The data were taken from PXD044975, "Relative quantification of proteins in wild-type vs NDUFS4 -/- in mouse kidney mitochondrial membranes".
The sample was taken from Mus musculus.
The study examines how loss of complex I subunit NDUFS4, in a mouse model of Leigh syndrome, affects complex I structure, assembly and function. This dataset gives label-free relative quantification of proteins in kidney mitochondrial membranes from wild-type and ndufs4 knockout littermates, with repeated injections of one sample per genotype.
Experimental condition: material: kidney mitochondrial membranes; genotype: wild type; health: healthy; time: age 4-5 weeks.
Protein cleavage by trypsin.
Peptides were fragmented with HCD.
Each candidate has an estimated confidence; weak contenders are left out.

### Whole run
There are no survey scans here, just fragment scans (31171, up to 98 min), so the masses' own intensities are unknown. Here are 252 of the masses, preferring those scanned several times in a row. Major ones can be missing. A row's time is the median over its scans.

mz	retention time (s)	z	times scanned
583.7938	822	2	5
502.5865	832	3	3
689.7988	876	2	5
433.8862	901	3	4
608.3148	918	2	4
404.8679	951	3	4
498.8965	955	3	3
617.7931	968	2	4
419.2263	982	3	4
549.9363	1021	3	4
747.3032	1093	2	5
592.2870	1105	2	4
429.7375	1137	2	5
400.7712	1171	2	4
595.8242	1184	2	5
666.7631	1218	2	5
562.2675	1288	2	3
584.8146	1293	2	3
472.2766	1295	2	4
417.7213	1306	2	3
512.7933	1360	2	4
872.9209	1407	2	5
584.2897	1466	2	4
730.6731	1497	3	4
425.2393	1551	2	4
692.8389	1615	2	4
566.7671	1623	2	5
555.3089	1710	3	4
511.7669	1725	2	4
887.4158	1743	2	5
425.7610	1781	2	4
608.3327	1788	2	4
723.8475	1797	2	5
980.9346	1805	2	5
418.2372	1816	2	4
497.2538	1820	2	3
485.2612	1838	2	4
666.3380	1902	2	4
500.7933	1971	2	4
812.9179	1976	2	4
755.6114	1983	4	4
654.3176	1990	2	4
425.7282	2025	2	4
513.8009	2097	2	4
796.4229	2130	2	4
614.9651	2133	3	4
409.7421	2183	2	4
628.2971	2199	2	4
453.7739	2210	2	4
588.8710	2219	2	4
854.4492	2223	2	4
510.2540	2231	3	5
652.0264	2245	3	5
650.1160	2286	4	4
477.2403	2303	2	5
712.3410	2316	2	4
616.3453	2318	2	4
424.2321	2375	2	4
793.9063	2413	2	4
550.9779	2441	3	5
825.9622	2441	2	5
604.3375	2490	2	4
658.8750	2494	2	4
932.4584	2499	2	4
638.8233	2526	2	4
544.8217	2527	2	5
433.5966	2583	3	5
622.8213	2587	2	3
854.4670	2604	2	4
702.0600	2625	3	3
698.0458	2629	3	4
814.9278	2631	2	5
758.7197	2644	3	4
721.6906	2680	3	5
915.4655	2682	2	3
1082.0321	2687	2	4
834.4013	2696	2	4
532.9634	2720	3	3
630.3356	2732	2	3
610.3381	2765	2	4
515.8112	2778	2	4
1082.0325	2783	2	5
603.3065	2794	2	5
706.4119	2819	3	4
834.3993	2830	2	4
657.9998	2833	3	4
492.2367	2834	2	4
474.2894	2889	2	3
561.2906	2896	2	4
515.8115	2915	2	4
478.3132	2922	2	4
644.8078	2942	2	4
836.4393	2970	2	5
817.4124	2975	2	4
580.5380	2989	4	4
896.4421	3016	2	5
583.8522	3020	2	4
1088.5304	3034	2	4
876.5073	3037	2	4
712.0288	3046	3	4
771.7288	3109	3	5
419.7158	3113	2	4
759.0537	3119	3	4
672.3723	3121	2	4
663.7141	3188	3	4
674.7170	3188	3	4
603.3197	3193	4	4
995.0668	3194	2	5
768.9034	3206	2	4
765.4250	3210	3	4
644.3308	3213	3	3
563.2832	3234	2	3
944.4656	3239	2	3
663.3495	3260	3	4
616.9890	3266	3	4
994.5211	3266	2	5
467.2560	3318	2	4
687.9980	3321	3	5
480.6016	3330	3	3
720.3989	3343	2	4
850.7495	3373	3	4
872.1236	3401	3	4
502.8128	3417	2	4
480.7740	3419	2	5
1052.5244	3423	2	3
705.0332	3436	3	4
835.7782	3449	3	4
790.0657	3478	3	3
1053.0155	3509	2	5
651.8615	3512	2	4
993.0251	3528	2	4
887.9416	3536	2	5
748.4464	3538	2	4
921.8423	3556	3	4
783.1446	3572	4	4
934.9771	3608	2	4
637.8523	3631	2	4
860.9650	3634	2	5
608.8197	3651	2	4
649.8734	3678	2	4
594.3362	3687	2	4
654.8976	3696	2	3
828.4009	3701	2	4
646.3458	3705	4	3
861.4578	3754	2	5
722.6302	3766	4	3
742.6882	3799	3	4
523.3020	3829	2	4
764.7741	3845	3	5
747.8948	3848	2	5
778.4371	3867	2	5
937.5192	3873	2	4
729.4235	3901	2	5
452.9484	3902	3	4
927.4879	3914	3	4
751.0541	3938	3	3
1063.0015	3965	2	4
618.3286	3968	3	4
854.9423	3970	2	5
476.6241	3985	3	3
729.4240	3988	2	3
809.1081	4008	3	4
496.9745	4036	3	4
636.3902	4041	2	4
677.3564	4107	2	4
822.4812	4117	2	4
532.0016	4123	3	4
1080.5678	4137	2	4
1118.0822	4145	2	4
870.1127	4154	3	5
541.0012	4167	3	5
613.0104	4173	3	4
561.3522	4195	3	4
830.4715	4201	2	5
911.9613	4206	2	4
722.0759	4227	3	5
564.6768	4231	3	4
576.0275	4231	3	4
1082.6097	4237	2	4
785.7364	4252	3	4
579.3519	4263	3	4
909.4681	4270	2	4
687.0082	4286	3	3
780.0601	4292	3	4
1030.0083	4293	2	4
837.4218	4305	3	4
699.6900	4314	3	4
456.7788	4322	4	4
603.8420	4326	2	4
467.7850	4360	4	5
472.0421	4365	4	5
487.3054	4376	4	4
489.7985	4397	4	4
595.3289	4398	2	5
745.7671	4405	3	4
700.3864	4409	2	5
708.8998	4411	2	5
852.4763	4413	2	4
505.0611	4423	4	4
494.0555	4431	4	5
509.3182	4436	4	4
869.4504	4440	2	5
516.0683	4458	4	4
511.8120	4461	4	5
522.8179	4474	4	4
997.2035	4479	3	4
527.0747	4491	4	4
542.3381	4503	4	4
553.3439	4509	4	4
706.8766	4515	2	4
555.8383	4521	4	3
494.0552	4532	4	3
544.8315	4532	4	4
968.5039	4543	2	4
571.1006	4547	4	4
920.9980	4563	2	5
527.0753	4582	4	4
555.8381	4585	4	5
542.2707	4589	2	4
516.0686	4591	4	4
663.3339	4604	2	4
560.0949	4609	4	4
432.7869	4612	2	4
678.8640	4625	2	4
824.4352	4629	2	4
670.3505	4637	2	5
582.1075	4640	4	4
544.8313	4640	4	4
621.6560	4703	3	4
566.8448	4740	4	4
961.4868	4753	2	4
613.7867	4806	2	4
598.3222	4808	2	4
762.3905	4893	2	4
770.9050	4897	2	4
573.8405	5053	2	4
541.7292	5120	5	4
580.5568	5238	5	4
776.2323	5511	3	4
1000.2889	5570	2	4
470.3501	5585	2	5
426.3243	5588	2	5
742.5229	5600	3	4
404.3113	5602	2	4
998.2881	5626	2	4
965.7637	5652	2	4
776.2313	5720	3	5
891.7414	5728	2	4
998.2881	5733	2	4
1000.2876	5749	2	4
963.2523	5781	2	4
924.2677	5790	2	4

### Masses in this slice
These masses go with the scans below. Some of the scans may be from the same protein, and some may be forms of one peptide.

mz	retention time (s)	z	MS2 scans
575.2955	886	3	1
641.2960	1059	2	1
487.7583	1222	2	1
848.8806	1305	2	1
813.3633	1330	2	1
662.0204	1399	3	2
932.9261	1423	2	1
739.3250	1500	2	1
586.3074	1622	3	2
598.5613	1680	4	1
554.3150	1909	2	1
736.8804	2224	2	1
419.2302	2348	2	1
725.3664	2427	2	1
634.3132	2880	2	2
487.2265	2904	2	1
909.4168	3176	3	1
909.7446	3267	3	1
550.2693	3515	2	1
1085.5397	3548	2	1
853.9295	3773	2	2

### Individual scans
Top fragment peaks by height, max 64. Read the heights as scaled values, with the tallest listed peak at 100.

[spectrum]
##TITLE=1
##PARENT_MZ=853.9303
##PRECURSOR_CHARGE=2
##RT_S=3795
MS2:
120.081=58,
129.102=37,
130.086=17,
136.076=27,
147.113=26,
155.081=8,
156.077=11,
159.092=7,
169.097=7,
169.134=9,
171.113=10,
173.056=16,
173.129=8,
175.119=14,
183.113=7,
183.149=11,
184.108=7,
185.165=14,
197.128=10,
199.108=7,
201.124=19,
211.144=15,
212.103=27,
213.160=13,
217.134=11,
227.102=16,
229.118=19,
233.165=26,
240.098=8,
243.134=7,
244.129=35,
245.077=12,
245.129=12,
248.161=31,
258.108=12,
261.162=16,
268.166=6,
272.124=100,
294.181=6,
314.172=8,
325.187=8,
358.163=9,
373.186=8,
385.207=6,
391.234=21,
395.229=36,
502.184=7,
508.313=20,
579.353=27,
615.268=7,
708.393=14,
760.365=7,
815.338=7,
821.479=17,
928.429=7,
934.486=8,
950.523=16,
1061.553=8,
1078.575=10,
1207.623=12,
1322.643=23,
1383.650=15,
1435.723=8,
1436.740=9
Ion assignments: [(120.081, "imm. F"), (129.102, "y1-H2O"), (130.086, "y1-NH3"), (147.113, "y1"), (173.056, "b2"), (185.165, "int(VL-CO)"), (201.124, "int(LD-CO)"), (213.160, "int(VL)"), (229.118, "int(LD)"), (240.098, "int(EQ-H2O)"), (243.134, "int(EL)"), (244.129, "a3"), (245.077, "int(DE)"), (248.161, "y2"), (258.108, "int(EQ)"), (272.124, "b3"), (314.172, "int(LEA)"), (358.163, "int(LDE)"), (385.207, "b4"), (395.229, "y3"), (508.313, "y4"), (579.353, "y5"), (708.393, "y6"), (821.479, "y7"), (950.523, "y8"), (1061.553, "y9-NH3"), (1078.575, "y9"), (1207.623, "y10"), (1322.643, "y11"), (1435.723, "y12")]
First choice: DGVLDEQELEALFTK (prob. 99%)
Protein: Nucleobindin-1 (Nucb1, Q02819)

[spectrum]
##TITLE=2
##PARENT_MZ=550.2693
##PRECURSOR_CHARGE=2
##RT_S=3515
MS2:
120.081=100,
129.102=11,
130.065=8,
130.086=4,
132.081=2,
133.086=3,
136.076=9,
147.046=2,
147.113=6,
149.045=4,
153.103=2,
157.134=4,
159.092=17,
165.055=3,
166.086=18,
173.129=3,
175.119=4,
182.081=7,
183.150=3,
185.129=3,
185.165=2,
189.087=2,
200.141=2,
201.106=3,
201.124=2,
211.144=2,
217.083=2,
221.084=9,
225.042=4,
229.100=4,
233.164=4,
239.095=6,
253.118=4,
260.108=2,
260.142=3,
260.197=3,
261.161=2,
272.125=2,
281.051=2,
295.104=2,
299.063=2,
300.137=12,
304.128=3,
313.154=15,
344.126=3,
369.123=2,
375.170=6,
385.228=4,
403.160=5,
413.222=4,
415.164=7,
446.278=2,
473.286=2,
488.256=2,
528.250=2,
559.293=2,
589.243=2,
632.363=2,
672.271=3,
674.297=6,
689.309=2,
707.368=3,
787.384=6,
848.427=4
Ion assignments: [(120.081, "imm. F"), (157.134, "int(AI-CO)"), (166.086, "y1"), (185.129, "int(AI)"), (201.106, "int(PM-CO)"), (229.100, "int(PM)"), (233.164, "int(IF-CO)"), (260.142, "b2"), (261.161, "int(IF)"), (300.137, "int(PMA)"), (313.154, "y2"), (344.126, "int(DPM)"), (375.170, "b3"), (413.222, "int(PMAI)"), (415.164, "int(DPMA)"), (674.297, "b6"), (787.384, "b7")]
First choice: MKDPMAIFF (prob. 95%)
Protein: Acyl-coenzyme A synthetase ACSM1, mitochondrial (Acsm1, Q91VA0)

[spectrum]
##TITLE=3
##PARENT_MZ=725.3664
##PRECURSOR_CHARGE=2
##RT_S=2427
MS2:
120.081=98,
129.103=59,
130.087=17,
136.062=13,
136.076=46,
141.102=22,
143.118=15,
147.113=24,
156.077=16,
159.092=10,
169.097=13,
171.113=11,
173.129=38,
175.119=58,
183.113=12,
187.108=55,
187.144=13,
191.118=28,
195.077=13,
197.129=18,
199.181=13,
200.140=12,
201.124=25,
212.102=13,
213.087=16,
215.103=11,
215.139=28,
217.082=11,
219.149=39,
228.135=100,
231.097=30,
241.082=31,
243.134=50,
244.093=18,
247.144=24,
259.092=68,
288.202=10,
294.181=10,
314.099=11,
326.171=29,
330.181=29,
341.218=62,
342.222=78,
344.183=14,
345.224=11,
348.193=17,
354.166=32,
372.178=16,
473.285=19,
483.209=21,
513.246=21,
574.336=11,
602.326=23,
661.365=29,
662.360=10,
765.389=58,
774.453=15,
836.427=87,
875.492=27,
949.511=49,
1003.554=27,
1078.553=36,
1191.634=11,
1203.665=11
Ion assignments: [(136.076, "imm. Y"), (175.119, "y1"), (231.097, "a2"), (241.082, "b2-H2O"), (259.092, "b2"), (344.183, "a3"), (345.224, "y3"), (348.193, "int(LAY)"), (354.166, "b3-H2O"), (372.178, "b3"), (473.285, "y4"), (483.209, "b4-H2O"), (602.326, "y5"), (765.389, "y6"), (836.427, "y7"), (949.511, "y8"), (1078.553, "y9"), (1191.634, "y10")]
First choice: EEIELAYEQVAR (prob. 99%)
Protein: Chloride intracellular channel protein 1 (Clic1, Q9Z1Q5)

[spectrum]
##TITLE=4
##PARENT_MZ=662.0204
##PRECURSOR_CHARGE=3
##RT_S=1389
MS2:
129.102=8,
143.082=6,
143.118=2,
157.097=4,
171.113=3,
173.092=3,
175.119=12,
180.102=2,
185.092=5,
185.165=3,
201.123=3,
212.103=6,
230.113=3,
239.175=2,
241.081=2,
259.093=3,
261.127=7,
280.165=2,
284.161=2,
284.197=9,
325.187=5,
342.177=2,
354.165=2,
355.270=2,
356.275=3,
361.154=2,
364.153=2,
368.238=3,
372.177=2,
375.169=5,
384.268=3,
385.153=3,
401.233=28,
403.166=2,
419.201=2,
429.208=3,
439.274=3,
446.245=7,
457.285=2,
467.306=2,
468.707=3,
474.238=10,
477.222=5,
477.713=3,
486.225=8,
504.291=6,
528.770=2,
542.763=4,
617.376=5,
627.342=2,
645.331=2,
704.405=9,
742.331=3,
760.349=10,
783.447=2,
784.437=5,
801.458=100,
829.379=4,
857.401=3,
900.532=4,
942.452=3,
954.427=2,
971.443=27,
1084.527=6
Ion assignments: [(143.082, "b2"), (157.097, "int(PS-CO)"), (175.119, "y1"), (185.092, "int(PS)"), (201.123, "int(SI)"), (212.103, "b3-H2O"), (230.113, "b3"), (284.161, "int(VPS)"), (325.187, "int(PNL)"), (401.233, "y7^2"), (429.208, "b9^2"), (477.222, "b10-H2O^2"), (477.713, "b10-NH3^2"), (486.225, "b10^2"), (504.291, "y4"), (542.763, "b11^2"), (617.376, "y5"), (627.342, "int(PSISNK)"), (704.405, "y6"), (742.331, "b8-H2O"), (760.349, "b8"), (783.447, "y7-H2O"), (784.437, "y7-NH3"), (801.458, "y7"), (857.401, "b9"), (900.532, "y8"), (971.443, "b10"), (1084.527, "b11")]
First choice: AASGTKEDPNLVPSISNKR (prob. 99%)
Protein: Cytochrome c oxidase subunit 5B, mitochondrial (Cox5b, P19536)

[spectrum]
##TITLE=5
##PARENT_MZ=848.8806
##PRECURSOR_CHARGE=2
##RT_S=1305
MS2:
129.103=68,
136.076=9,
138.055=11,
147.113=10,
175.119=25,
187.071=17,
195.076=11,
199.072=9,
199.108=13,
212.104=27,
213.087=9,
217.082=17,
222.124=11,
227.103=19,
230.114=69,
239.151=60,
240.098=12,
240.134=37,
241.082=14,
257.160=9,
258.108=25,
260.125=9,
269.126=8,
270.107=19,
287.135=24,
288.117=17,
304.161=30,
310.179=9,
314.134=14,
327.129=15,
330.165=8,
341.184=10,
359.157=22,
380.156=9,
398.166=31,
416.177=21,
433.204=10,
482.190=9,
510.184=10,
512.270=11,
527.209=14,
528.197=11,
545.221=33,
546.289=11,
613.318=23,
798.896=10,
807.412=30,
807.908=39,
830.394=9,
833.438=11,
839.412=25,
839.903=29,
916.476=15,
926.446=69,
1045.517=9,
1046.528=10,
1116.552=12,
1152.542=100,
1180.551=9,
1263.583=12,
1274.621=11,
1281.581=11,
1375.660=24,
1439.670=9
Ion assignments: [(129.103, "y1-H2O"), (136.076, "imm. Y"), (147.113, "y1"), (187.071, "b2"), (260.125, "a3"), (270.107, "b3-H2O"), (288.117, "b3"), (310.179, "y2"), (314.134, "int(PTD)"), (359.157, "int(TQE)"), (398.166, "b4-H2O"), (416.177, "b4"), (512.270, "y4"), (527.209, "b5-H2O"), (528.197, "b5-NH3"), (545.221, "b5"), (613.318, "y5"), (926.446, "y8"), (1152.542, "y10"), (1263.583, "y11-H2O"), (1281.581, "y11")]
First choice: ADTQEPEPTDTTTYK (prob. 99%)
Protein: NADH:ubiquinone oxidoreductase core subunit V3 (Ndufv3, Q3U422)

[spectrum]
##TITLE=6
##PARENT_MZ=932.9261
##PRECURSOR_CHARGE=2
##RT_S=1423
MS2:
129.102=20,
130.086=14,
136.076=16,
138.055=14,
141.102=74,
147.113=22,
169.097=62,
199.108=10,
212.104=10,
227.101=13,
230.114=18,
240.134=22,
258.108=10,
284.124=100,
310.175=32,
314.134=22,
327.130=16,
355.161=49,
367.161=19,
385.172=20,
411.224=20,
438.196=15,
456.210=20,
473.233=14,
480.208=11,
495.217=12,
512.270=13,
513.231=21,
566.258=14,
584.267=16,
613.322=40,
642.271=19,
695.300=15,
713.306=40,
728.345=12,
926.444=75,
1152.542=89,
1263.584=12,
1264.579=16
Compared with scan 5, the neutral mass is about 168.09 Da heavier. The peaks in common include that scan's y1, y2, y4, y5, y8 and y10. Shifted by that mass: that scan's b2 to 355.161 (b4 here), b3 to 456.210 (b5 here), b4 to 584.267 (b6 here), b5 to 713.306 (b7 here).
Ion assignments: [(129.102, "y1-H2O"), (130.086, "y1-NH3"), (136.076, "imm. Y"), (141.102, "a2"), (147.113, "y1"), (169.097, "b2"), (199.108, "int(PT)"), (212.104, "int(TQ-H2O)"), (227.101, "int(EP)"), (230.114, "int(TQ)"), (240.134, "b3"), (258.108, "int(QE)"), (284.124, "int(PAD)"), (310.175, "y2"), (314.134, "int(PTD)"), (355.161, "b4"), (385.172, "int(PADT)"), (411.224, "y3"), (438.196, "b5-H2O"), (456.210, "b5"), (512.270, "y4"), (513.231, "int(PADTQ)"), (566.258, "b6-H2O"), (584.267, "b6"), (613.322, "y5"), (642.271, "int(PADTQE)"), (695.300, "b7-H2O"), (713.306, "b7"), (728.345, "y6"), (926.444, "y8"), (1152.542, "y10"), (1263.584, "y11-H2O"), (1264.579, "y11-H2O iso1")]
First choice: APADTQEPEPTDTTTYK (prob. 99%)
Protein: NADH:ubiquinone oxidoreductase core subunit V3 (Ndufv3, Q3U422)

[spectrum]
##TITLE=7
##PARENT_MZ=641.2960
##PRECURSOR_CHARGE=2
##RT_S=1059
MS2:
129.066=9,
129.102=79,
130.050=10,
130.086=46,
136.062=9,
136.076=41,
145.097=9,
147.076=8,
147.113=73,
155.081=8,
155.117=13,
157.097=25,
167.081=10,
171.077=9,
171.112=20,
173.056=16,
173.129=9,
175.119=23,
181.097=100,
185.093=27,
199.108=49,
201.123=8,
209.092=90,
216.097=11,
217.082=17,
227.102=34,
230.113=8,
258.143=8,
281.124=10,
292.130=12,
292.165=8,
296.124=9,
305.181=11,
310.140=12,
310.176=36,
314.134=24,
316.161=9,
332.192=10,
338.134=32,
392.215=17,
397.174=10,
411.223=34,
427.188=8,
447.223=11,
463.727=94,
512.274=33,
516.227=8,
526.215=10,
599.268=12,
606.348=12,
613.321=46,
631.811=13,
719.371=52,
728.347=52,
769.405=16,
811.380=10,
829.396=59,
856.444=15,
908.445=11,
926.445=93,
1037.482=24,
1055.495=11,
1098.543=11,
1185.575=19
Compared with scan 5, the neutral mass is about 415.17 Da lighter. Recurring here: scan 5's y1, y2, y4, y5 and y8.
Ion assignments: [(129.102, "y1-H2O"), (130.086, "y1-NH3"), (136.076, "imm. Y"), (147.113, "y1"), (199.108, "a2"), (209.092, "b2-H2O"), (217.082, "int(TD)"), (227.102, "b2"), (292.165, "y2-H2O"), (296.124, "int(PTD-H2O)"), (310.176, "y2"), (314.134, "int(PTD)"), (338.134, "b3-H2O"), (411.223, "y3"), (463.727, "y8^2"), (512.274, "y4"), (516.227, "int(PTDTT)"), (613.321, "y5"), (728.347, "y6"), (811.380, "y7-H2O"), (829.396, "y7"), (908.445, "y8-H2O"), (926.445, "y8"), (1037.482, "y9-H2O"), (1055.495, "y9")]
First choice: EPEPTDTTTYK (prob. 99%)
Protein: NADH:ubiquinone oxidoreductase core subunit V3 (Ndufv3, Q3U422)

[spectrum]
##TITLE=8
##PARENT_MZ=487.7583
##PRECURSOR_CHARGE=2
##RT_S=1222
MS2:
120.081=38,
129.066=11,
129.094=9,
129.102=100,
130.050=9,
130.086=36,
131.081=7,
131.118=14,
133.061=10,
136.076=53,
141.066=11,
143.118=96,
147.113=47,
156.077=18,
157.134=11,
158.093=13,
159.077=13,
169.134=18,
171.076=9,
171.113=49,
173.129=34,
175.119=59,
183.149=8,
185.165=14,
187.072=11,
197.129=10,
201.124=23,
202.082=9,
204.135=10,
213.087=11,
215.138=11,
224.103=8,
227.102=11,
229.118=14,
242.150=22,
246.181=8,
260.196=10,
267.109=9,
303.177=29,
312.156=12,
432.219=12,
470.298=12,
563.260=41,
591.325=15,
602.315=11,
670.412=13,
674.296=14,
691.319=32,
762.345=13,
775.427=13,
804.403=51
Ion assignments: [(143.118, "a2"), (158.093, "y1-NH3"), (171.113, "b2"), (175.119, "y1"), (303.177, "y2"), (432.219, "y3"), (563.260, "y4"), (674.296, "y5-NH3"), (691.319, "y5"), (804.403, "y6")]
First choice: AVLQMEQR (prob. 99%)
Protein: Nucleobindin-1 (Nucb1, Q02819)

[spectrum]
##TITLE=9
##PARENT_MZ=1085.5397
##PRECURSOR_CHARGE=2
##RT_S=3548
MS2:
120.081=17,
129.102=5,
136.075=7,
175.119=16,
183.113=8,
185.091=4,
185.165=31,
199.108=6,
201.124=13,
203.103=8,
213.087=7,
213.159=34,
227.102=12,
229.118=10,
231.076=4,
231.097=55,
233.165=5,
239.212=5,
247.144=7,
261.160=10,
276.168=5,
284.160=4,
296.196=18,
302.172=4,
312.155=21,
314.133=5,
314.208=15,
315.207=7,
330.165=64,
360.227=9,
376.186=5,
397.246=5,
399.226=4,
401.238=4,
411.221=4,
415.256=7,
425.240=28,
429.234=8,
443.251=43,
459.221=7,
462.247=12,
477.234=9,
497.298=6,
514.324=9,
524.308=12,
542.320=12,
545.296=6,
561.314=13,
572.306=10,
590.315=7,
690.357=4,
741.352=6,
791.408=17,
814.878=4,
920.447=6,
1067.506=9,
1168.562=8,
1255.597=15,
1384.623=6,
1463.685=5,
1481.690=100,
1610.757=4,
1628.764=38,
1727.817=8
Ion assignments: [(120.081, "imm. F"), (175.119, "y1"), (183.113, "int(VT-H2O)"), (185.165, "a2"), (199.108, "int(PE-CO)"), (201.124, "int(VT)"), (203.103, "int(TE-CO)"), (213.087, "int(TE-H2O)"), (213.159, "b2"), (227.102, "int(PE)"), (229.118, "int(EV)"), (231.097, "int(TE)"), (247.144, "int(VF)"), (276.168, "y2"), (296.196, "b3-H2O"), (312.155, "int(VTE-H2O)"), (314.133, "int(PES)"), (314.208, "b3"), (330.165, "int(VTE)"), (376.186, "int(EVF)"), (415.256, "a4"), (425.240, "b4-H2O"), (429.234, "int(VTEV)"), (443.251, "b4"), (462.247, "y3"), (477.234, "int(TEVF)"), (514.324, "a5"), (524.308, "b5-H2O"), (542.320, "b5"), (561.314, "y4"), (690.357, "y5"), (741.352, "y12^2"), (791.408, "y6"), (814.878, "y13^2"), (920.447, "y7"), (1067.506, "y8"), (1168.562, "y9"), (1255.597, "y10"), (1384.623, "y11"), (1463.685, "y12-H2O"), (1481.690, "y12"), (1610.757, "y13-H2O"), (1628.764, "y13"), (1727.817, "y14")]
First choice: LVTEVFPESTFETEVWTR (prob. 99%)
Protein: Enoyl-CoA delta isomerase 3, peroxisomal (Eci3, Q78JN3) (or a close relative)

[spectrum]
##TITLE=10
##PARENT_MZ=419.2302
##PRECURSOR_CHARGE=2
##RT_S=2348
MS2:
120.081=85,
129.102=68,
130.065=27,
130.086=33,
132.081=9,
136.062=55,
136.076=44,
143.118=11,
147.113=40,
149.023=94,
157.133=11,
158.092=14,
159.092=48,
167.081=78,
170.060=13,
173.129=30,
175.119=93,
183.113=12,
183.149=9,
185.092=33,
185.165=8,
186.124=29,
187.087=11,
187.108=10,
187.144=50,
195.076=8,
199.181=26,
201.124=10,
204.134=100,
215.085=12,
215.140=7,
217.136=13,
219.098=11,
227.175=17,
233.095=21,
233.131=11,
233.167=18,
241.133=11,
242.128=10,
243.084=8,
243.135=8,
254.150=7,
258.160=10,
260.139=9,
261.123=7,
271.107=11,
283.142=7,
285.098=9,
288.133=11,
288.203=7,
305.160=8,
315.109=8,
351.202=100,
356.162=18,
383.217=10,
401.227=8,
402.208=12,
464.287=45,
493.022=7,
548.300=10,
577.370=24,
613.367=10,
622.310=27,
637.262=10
Ion assignments: [(120.081, "imm. F"), (129.102, "y1-H2O"), (130.086, "y1-NH3"), (147.113, "y1"), (186.124, "y2-H2O"), (187.108, "y2-NH3"), (204.134, "y2"), (233.095, "a2"), (351.202, "y3"), (356.162, "b3-H2O"), (464.287, "y4"), (577.370, "y5")]
First choice: EMLLFGK (prob. 99%)
Protein: Enoyl-CoA delta isomerase 3, peroxisomal (Eci3, Q78JN3) (or a close relative)

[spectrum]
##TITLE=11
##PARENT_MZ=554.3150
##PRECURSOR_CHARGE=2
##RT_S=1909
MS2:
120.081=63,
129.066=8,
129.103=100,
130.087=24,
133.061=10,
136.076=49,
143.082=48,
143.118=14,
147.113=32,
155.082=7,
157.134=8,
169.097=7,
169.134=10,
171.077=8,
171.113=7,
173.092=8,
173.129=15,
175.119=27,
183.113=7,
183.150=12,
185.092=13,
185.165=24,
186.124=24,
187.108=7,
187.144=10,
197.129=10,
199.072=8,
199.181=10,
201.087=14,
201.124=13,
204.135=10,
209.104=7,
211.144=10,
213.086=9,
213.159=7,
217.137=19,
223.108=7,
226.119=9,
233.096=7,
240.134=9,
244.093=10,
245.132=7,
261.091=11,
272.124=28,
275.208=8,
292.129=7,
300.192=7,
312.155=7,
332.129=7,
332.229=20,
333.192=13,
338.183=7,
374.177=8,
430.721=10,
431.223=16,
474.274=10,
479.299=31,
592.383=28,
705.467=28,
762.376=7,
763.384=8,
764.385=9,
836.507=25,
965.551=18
Ion assignments: [(120.081, "imm. F"), (129.103, "y1-H2O"), (130.087, "y1-NH3"), (143.082, "b2"), (147.113, "y1"), (272.124, "b3"), (275.208, "y2"), (332.129, "int(AEM)"), (332.229, "y3"), (333.192, "int(FGK)"), (374.177, "int(EML)"), (474.274, "y8-H2O^2"), (479.299, "y4"), (592.383, "y5"), (705.467, "y6"), (836.507, "y7"), (965.551, "y8")]
First choice: AAEMLLFGKK (prob. 99%)
Protein: Enoyl-CoA delta isomerase 3, peroxisomal (Eci3, Q78JN3) (or a close relative)

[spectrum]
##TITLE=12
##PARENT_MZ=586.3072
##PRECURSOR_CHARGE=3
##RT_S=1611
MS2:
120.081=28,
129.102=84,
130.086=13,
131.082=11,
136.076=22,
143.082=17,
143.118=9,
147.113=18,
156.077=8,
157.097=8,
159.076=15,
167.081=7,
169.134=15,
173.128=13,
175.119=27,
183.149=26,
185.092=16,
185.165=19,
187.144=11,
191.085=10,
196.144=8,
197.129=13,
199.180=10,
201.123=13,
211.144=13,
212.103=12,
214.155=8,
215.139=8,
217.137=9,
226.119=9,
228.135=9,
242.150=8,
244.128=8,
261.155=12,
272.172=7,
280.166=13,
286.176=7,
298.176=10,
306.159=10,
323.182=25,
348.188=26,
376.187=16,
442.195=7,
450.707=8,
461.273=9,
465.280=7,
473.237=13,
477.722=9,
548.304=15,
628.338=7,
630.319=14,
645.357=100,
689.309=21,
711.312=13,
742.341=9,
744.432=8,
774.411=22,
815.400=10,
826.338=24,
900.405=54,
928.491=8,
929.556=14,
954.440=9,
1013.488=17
Ion assignments: [(129.102, "y1-H2O"), (130.086, "y1-NH3"), (131.082, "y2^2"), (147.113, "y1"), (159.076, "b2"), (244.128, "y2-NH3"), (261.155, "y2"), (280.166, "int(PSI-H2O)"), (298.176, "int(PSI)"), (323.182, "y6^2"), (348.188, "y3"), (442.195, "b9-NH3^2"), (450.707, "b9^2"), (461.273, "y4"), (548.304, "y5"), (645.357, "y6"), (689.309, "b7"), (744.432, "y7"), (900.405, "b9"), (1013.488, "b10")]
First choice: ASGTKEDPNLVPSISNK (prob. 99%)
Protein: Cytochrome c oxidase subunit 5B, mitochondrial (Cox5b, P19536)

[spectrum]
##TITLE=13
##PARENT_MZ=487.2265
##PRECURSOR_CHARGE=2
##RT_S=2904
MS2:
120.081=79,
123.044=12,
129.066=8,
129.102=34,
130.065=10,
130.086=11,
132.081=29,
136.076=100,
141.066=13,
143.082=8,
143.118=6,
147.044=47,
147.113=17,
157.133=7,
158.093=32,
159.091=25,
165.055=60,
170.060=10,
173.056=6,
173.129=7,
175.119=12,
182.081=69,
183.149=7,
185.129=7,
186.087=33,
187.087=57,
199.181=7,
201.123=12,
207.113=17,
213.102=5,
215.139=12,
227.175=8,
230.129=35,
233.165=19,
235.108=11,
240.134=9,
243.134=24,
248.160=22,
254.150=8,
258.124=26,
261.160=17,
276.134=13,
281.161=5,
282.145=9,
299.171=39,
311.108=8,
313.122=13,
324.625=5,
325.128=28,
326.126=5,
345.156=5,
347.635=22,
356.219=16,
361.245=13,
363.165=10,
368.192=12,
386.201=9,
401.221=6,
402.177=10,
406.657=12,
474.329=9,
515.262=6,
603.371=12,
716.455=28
Ion assignments: [(120.081, "imm. F"), (136.076, "imm. Y"), (158.093, "a2"), (182.081, "y1"), (186.087, "b2"), (281.161, "b3-H2O"), (282.145, "b3-NH3"), (299.171, "b3"), (313.122, "y2"), (345.156, "int(SFQ-H2O)"), (363.165, "int(SFQ)"), (368.192, "b4-H2O"), (386.201, "b4"), (515.262, "b5-H2O")]
First choice: NAISFQMY (prob. 98%)
Protein: Enoyl-CoA delta isomerase 3, peroxisomal (Eci3, Q78JN3) (or a close relative)

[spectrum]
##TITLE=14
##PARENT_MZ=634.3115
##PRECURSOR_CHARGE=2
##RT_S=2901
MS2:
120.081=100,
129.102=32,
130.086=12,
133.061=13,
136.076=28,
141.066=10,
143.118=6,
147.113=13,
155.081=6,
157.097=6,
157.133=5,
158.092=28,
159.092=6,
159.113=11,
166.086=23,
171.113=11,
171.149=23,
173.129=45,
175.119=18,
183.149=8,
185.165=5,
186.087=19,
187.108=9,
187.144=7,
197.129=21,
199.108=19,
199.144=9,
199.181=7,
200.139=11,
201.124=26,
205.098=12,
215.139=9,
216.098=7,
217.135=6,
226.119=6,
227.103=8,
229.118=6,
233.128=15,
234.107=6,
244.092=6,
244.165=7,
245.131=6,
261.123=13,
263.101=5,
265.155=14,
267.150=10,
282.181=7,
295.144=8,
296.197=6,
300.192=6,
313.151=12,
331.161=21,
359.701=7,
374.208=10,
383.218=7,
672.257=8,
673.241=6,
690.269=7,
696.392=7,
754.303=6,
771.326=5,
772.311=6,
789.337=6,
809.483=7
Ion assignments: [(120.081, "imm. F"), (158.092, "a2"), (166.086, "y1"), (186.087, "b2"), (265.155, "y2"), (282.181, "int(SVI-H2O)"), (300.192, "int(SVI)"), (672.257, "b7-H2O"), (673.241, "b7-NH3"), (690.269, "b7"), (771.326, "b8-H2O"), (772.311, "b8-NH3"), (789.337, "b8")]
First choice: NASTDNSVITVF (prob. 90%)
Protein: Enoyl-CoA delta isomerase 3, peroxisomal (Eci3, Q78JN3)

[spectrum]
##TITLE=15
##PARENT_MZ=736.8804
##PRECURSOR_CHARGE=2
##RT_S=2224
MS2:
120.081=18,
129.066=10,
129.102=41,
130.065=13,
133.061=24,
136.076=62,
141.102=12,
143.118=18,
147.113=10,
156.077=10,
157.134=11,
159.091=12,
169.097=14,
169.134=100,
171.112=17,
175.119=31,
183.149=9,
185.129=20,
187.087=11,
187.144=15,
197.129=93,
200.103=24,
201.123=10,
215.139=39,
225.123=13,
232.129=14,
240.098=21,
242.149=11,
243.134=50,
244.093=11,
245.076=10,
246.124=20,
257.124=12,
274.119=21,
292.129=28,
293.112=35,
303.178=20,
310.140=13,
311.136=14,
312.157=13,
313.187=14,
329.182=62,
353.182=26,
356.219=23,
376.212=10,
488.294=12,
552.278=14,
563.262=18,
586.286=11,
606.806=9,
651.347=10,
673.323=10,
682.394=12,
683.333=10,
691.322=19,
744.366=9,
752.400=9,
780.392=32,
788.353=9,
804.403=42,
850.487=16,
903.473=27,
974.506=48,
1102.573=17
Compared with scan 8, this peptide measures about 498.24 Da heavier. Shared peaks include scan 8's y1, y2, y4, y5 and y6.
Ion assignments: [(175.119, "y1"), (215.139, "a2"), (225.123, "b2-H2O"), (243.134, "b2"), (303.178, "y2"), (353.182, "b3-H2O"), (552.278, "b5-H2O"), (563.262, "y4"), (606.806, "y10-H2O^2"), (651.347, "b6-H2O"), (691.322, "y5"), (804.403, "y6"), (903.473, "y7"), (974.506, "y8"), (1102.573, "y9")]
First choice: ELQQAVLQMEQR (prob. 99%)
Protein: Nucleobindin-1 (Nucb1, Q02819)

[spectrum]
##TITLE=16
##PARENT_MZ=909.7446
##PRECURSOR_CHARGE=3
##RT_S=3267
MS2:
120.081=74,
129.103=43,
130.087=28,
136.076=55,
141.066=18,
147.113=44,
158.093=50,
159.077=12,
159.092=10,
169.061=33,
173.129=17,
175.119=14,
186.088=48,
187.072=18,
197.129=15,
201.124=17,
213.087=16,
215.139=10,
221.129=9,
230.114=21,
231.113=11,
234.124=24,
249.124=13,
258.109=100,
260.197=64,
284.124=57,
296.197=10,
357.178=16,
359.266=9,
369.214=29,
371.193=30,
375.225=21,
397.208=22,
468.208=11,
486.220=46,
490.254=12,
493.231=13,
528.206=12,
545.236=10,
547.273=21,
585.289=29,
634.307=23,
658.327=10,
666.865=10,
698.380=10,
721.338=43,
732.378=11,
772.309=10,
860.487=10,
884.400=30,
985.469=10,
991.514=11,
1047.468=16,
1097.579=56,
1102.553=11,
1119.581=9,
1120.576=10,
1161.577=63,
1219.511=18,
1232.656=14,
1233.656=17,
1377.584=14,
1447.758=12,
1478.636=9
Ion assignments: [(120.081, "imm. F"), (129.103, "y1-H2O"), (130.087, "y1-NH3"), (136.076, "imm. Y"), (141.066, "int(AS-H2O)"), (147.113, "y1"), (158.093, "a2"), (159.077, "int(AS)"), (169.061, "b2-NH3"), (173.129, "int(TV-CO)"), (186.088, "b2"), (197.129, "int(IT-H2O)"), (201.124, "int(TV)"), (215.139, "int(IT)"), (221.129, "int(FT-CO)"), (231.113, "int(FT-H2O)"), (249.124, "int(FT)"), (260.197, "y2"), (375.225, "y3"), (490.254, "y4"), (547.273, "y5"), (634.307, "y6"), (721.338, "y7"), (772.309, "b8-NH3"), (884.400, "y8"), (985.469, "b10-H2O"), (1047.468, "y9"), (1219.511, "y11"), (1377.584, "y13"), (1478.636, "y14")]
First choice: NASTDNSVITVFTGTGDYYSSGN[+0.9840]DLK (prob. 98%)
Protein: Enoyl-CoA delta isomerase 3, peroxisomal (Eci3, Q78JN3)

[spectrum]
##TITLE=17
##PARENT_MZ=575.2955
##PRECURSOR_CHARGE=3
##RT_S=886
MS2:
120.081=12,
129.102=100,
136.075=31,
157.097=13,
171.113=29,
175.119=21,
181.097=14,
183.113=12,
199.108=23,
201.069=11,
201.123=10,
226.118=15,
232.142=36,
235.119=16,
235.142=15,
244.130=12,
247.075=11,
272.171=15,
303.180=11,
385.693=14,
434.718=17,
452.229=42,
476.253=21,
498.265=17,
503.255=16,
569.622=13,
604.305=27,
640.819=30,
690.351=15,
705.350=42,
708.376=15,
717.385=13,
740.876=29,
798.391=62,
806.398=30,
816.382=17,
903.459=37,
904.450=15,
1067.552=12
Ion assignments: [(175.119, "y1"), (181.097, "y3^2"), (226.118, "b2-H2O"), (232.142, "y2"), (244.130, "b2"), (503.255, "y9-NH3^2"), (569.622, "prec-NH3^3"), (640.819, "y11^2"), (690.351, "y12^2"), (708.376, "y6"), (740.876, "y13^2"), (798.391, "y14^2")]
First choice: KDTVEESARPHLEGR (prob. 99%)
Protein: NADH:ubiquinone oxidoreductase core subunit V3 (Ndufv3, Q3U422)

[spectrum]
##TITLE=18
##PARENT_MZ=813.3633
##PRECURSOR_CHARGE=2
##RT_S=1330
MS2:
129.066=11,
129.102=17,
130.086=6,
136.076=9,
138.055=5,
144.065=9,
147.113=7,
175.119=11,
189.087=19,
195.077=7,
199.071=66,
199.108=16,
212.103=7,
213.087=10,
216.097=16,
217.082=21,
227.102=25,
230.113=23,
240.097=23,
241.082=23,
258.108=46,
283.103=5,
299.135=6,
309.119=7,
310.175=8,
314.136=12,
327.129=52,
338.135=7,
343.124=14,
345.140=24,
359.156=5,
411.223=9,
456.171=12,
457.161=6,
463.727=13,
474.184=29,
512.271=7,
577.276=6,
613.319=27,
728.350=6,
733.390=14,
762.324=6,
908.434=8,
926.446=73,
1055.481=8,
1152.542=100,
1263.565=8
Against scan 5, the neutral mass is about 71.03 Da lighter. The peaks in common include scan 5's y1, y2, y4, y5, y8 and y10. Shifted by that mass: that scan's b3 to 217.082 (b2 here), b4 to 345.140 (b3 here), b5 to 474.184 (b4 here).
Ion assignments: [(129.102, "y1-H2O"), (130.086, "y1-NH3"), (136.076, "imm. Y"), (147.113, "y1"), (189.087, "a2"), (199.071, "b2-H2O"), (199.108, "int(PT)"), (212.103, "int(TQ-H2O)"), (217.082, "b2"), (227.102, "int(EP)"), (230.113, "int(TQ)"), (240.097, "int(QE-H2O)"), (258.108, "int(QE)"), (310.175, "y2"), (314.136, "int(PTD)"), (327.129, "b3-H2O"), (345.140, "b3"), (359.156, "int(TQE)"), (411.223, "y3"), (456.171, "b4-H2O"), (457.161, "b4-NH3"), (463.727, "y8^2"), (474.184, "b4"), (512.271, "y4"), (613.319, "y5"), (728.350, "y6"), (908.434, "y8-H2O"), (926.446, "y8"), (1055.481, "y9"), (1152.542, "y10"), (1263.565, "y11-H2O")]
First choice: DTQEPEPTDTTTYK (prob. 99%)
Protein: NADH:ubiquinone oxidoreductase core subunit V3 (Ndufv3, Q3U422)

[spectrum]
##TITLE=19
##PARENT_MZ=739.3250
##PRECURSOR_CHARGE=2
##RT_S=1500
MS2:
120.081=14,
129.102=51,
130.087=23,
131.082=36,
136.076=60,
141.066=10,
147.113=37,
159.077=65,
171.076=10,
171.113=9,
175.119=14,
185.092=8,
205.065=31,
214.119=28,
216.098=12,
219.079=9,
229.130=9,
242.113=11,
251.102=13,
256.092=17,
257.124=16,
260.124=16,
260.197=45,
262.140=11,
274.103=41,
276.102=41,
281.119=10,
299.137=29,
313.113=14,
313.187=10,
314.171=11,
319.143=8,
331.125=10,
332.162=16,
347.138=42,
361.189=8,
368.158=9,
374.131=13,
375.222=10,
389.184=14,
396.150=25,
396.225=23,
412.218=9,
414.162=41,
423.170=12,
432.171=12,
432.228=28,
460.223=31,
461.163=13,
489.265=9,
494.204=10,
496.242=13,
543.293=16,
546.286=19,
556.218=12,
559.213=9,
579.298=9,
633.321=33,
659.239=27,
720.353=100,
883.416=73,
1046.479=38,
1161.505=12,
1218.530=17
Compared with scan 16, the neutral mass is about 1249.58 Da lighter. Shared peaks include that scan's y1, y2 and y3.
Ion assignments: [(129.102, "y1-H2O"), (130.087, "y1-NH3"), (131.082, "a2"), (136.076, "imm. Y"), (141.066, "b2-H2O"), (147.113, "y1"), (159.077, "b2"), (216.098, "int(GTG)"), (242.113, "b3-H2O"), (251.102, "int(YS)"), (256.092, "int(TGD-H2O)"), (260.124, "b3"), (260.197, "y2"), (274.103, "int(TGD)"), (299.137, "b4-H2O"), (331.125, "int(GTGD)"), (374.131, "int(SGND)"), (375.222, "y3"), (414.162, "b5-H2O"), (432.171, "b5"), (489.265, "y4"), (546.286, "y5"), (633.321, "y6"), (720.353, "y7"), (883.416, "y8"), (1046.479, "y9"), (1161.505, "y10"), (1218.530, "y11")]
First choice: TGTGDYYSSGNDLK (prob. 99%)
Protein: Enoyl-CoA delta isomerase 3, peroxisomal (Eci3, Q78JN3)

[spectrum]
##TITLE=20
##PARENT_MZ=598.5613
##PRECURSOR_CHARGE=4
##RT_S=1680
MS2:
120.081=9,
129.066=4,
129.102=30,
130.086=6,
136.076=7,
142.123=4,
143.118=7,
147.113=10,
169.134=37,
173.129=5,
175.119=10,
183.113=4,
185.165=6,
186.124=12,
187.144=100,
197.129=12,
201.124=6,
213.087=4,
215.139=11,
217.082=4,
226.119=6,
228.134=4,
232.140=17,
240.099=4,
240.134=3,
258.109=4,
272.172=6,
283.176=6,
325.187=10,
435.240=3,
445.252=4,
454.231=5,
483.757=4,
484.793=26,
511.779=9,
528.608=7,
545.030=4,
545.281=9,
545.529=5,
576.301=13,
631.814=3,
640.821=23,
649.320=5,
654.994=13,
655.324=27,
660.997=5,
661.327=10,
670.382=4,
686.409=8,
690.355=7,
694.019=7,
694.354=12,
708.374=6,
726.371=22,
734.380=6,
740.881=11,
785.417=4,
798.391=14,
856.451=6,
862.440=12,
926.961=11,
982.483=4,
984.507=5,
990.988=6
Compared with scan 17, the neutral mass is about 667.35 Da heavier. Shared peaks include that scan's y1, y2, y6, y11^2, y12^2, y13^2 and y14^2.
Ion assignments: [(173.129, "int(TV-CO)"), (175.119, "y1"), (183.113, "int(TV-H2O)"), (187.144, "a2"), (197.129, "b2-H2O"), (201.124, "int(TV)"), (215.139, "b2"), (217.082, "int(DT)"), (228.134, "int(VQ)"), (232.140, "y2"), (240.099, "int(QE-H2O)"), (258.109, "int(QE)"), (325.187, "int(PVQ)"), (454.231, "int(PVQE)"), (511.779, "y9^2"), (545.030, "y19^4"), (545.281, "y19^4 iso1"), (545.529, "y19^4 iso2"), (576.301, "y10^2"), (631.814, "y11-H2O^2"), (640.821, "y11^2"), (660.997, "y17^3"), (661.327, "y17^3 iso1"), (690.355, "y12^2"), (694.019, "y18^3"), (694.354, "y18^3 iso1"), (708.374, "y6"), (726.371, "y19^3"), (740.881, "y13^2"), (798.391, "y14^2"), (862.440, "y15^2"), (926.961, "y16^2"), (982.483, "y17-NH3^2"), (990.988, "y17^2")]
First choice: TLPVQEKDTVEESARPHLEGR (prob. 99%)
Protein: NADH:ubiquinone oxidoreductase core subunit V3 (Ndufv3, Q3U422)

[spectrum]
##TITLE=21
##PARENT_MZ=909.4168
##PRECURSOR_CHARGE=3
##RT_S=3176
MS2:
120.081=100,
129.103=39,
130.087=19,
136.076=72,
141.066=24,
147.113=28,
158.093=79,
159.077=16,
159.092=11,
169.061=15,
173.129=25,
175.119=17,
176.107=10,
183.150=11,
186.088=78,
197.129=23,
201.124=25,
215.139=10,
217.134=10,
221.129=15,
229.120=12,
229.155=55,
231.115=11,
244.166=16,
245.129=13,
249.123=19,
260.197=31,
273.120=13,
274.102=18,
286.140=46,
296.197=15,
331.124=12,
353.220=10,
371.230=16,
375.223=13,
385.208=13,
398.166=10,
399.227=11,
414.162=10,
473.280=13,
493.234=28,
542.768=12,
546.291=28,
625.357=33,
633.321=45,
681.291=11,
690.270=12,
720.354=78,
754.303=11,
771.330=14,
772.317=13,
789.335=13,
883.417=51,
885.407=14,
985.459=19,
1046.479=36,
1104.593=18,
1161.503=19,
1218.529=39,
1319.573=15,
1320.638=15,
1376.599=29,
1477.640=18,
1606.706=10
Compared with scan 16, the neutral mass is about 0.98 Da lighter. The peaks in common include scan 16's b2, y1, y2 and y3. Moved by the same mass: scan 16's y5 to 546.291, y6 to 633.321, y7 to 720.354, y8 to 883.417, y9 to 1046.479.
Ion assignments: [(120.081, "imm. F"), (129.103, "y1-H2O"), (130.087, "y1-NH3"), (136.076, "imm. Y"), (141.066, "int(AS-H2O)"), (147.113, "y1"), (158.093, "a2"), (159.077, "int(AS)"), (169.061, "b2-NH3"), (173.129, "int(TV-CO)"), (186.088, "b2"), (197.129, "int(IT-H2O)"), (201.124, "int(TV)"), (215.139, "int(IT)"), (221.129, "int(FT-CO)"), (229.120, "int(DL)"), (231.115, "int(FT-H2O)"), (249.123, "int(FT)"), (260.197, "y2"), (273.120, "b3"), (274.102, "int(TGD)"), (331.124, "int(TDN)"), (375.223, "y3"), (546.291, "y5"), (633.321, "y6"), (690.270, "b7"), (720.354, "y7"), (771.330, "b8-H2O"), (772.317, "b8-NH3"), (789.335, "b8"), (883.417, "y8"), (985.459, "b10-H2O"), (1046.479, "y9"), (1161.503, "y10"), (1218.529, "y11"), (1319.573, "y12"), (1376.599, "y13"), (1477.640, "y14"), (1606.706, "y15-H2O")]
First choice: NASTDNSVITVFTGTGDYYSSGNDLK (prob. 99%)
Protein: Enoyl-CoA delta isomerase 3, peroxisomal (Eci3, Q78JN3)

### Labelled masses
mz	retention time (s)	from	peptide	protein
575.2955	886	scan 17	KDTVEESARPHLEGR	Ndufv3
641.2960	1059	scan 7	EPEPTDTTTYK	Ndufv3
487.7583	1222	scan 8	AVLQMEQR	Nucb1
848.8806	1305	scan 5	ADTQEPEPTDTTTYK	Ndufv3
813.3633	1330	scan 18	DTQEPEPTDTTTYK	Ndufv3
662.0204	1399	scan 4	AASGTKEDPNLVPSISNKR	Cox5b
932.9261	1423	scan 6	APADTQEPEPTDTTTYK	Ndufv3
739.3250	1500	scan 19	TGTGDYYSSGNDLK	Eci3
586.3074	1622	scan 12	ASGTKEDPNLVPSISNK	Cox5b
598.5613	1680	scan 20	TLPVQEKDTVEESARPHLEGR	Ndufv3
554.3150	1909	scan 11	AAEMLLFGKK	Eci3 (or a close relative)
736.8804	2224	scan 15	ELQQAVLQMEQR	Nucb1
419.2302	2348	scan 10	EMLLFGK	Eci3 (or a close relative)
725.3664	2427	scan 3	EEIELAYEQVAR	Clic1
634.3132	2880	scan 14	NASTDNSVITVF	Eci3
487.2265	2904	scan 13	NAISFQMY	Eci3 (or a close relative)
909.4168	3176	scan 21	NASTDNSVITVFTGTGDYYSSGNDLK	Eci3
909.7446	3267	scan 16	NASTDNSVITVFTGTGDYYSSGN[+0.9840]DLK	Eci3
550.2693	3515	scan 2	MKDPMAIFF	Acsm1
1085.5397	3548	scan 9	LVTEVFPESTFETEVWTR	Eci3 (or a close relative)
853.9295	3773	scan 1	DGVLDEQELEALFTK	Nucb1

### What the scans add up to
- Scans 1, 8 and 15: 3 peptides of Nucleobindin-1 (Nucb1, Q02819). These scans cover residues 256-270 and 387-398 of its 459 residues.
- Scans 4 and 12: 2 peptides of Cytochrome c oxidase subunit 5B, mitochondrial (Cox5b, P19536). These scans cover residues 68-86 of its 128 residues.
- Scans 5, 6, 7, 17, 18 and 20: 6 peptides of NADH:ubiquinone oxidoreductase core subunit V3 (Ndufv3, Q3U422). These scans cover residues 378-398 and 416-432 of its 468 residues.
- Scans 9, 10, 11, 13, 14, 16, 19 and 21: 7 peptides of Enoyl-CoA delta isomerase 3, peroxisomal (Eci3, Q78JN3). These scans cover residues 84-91, 100-125, 217-226 and 237-254 of its 317 residues. 4 of the peptides could also come from a close relative.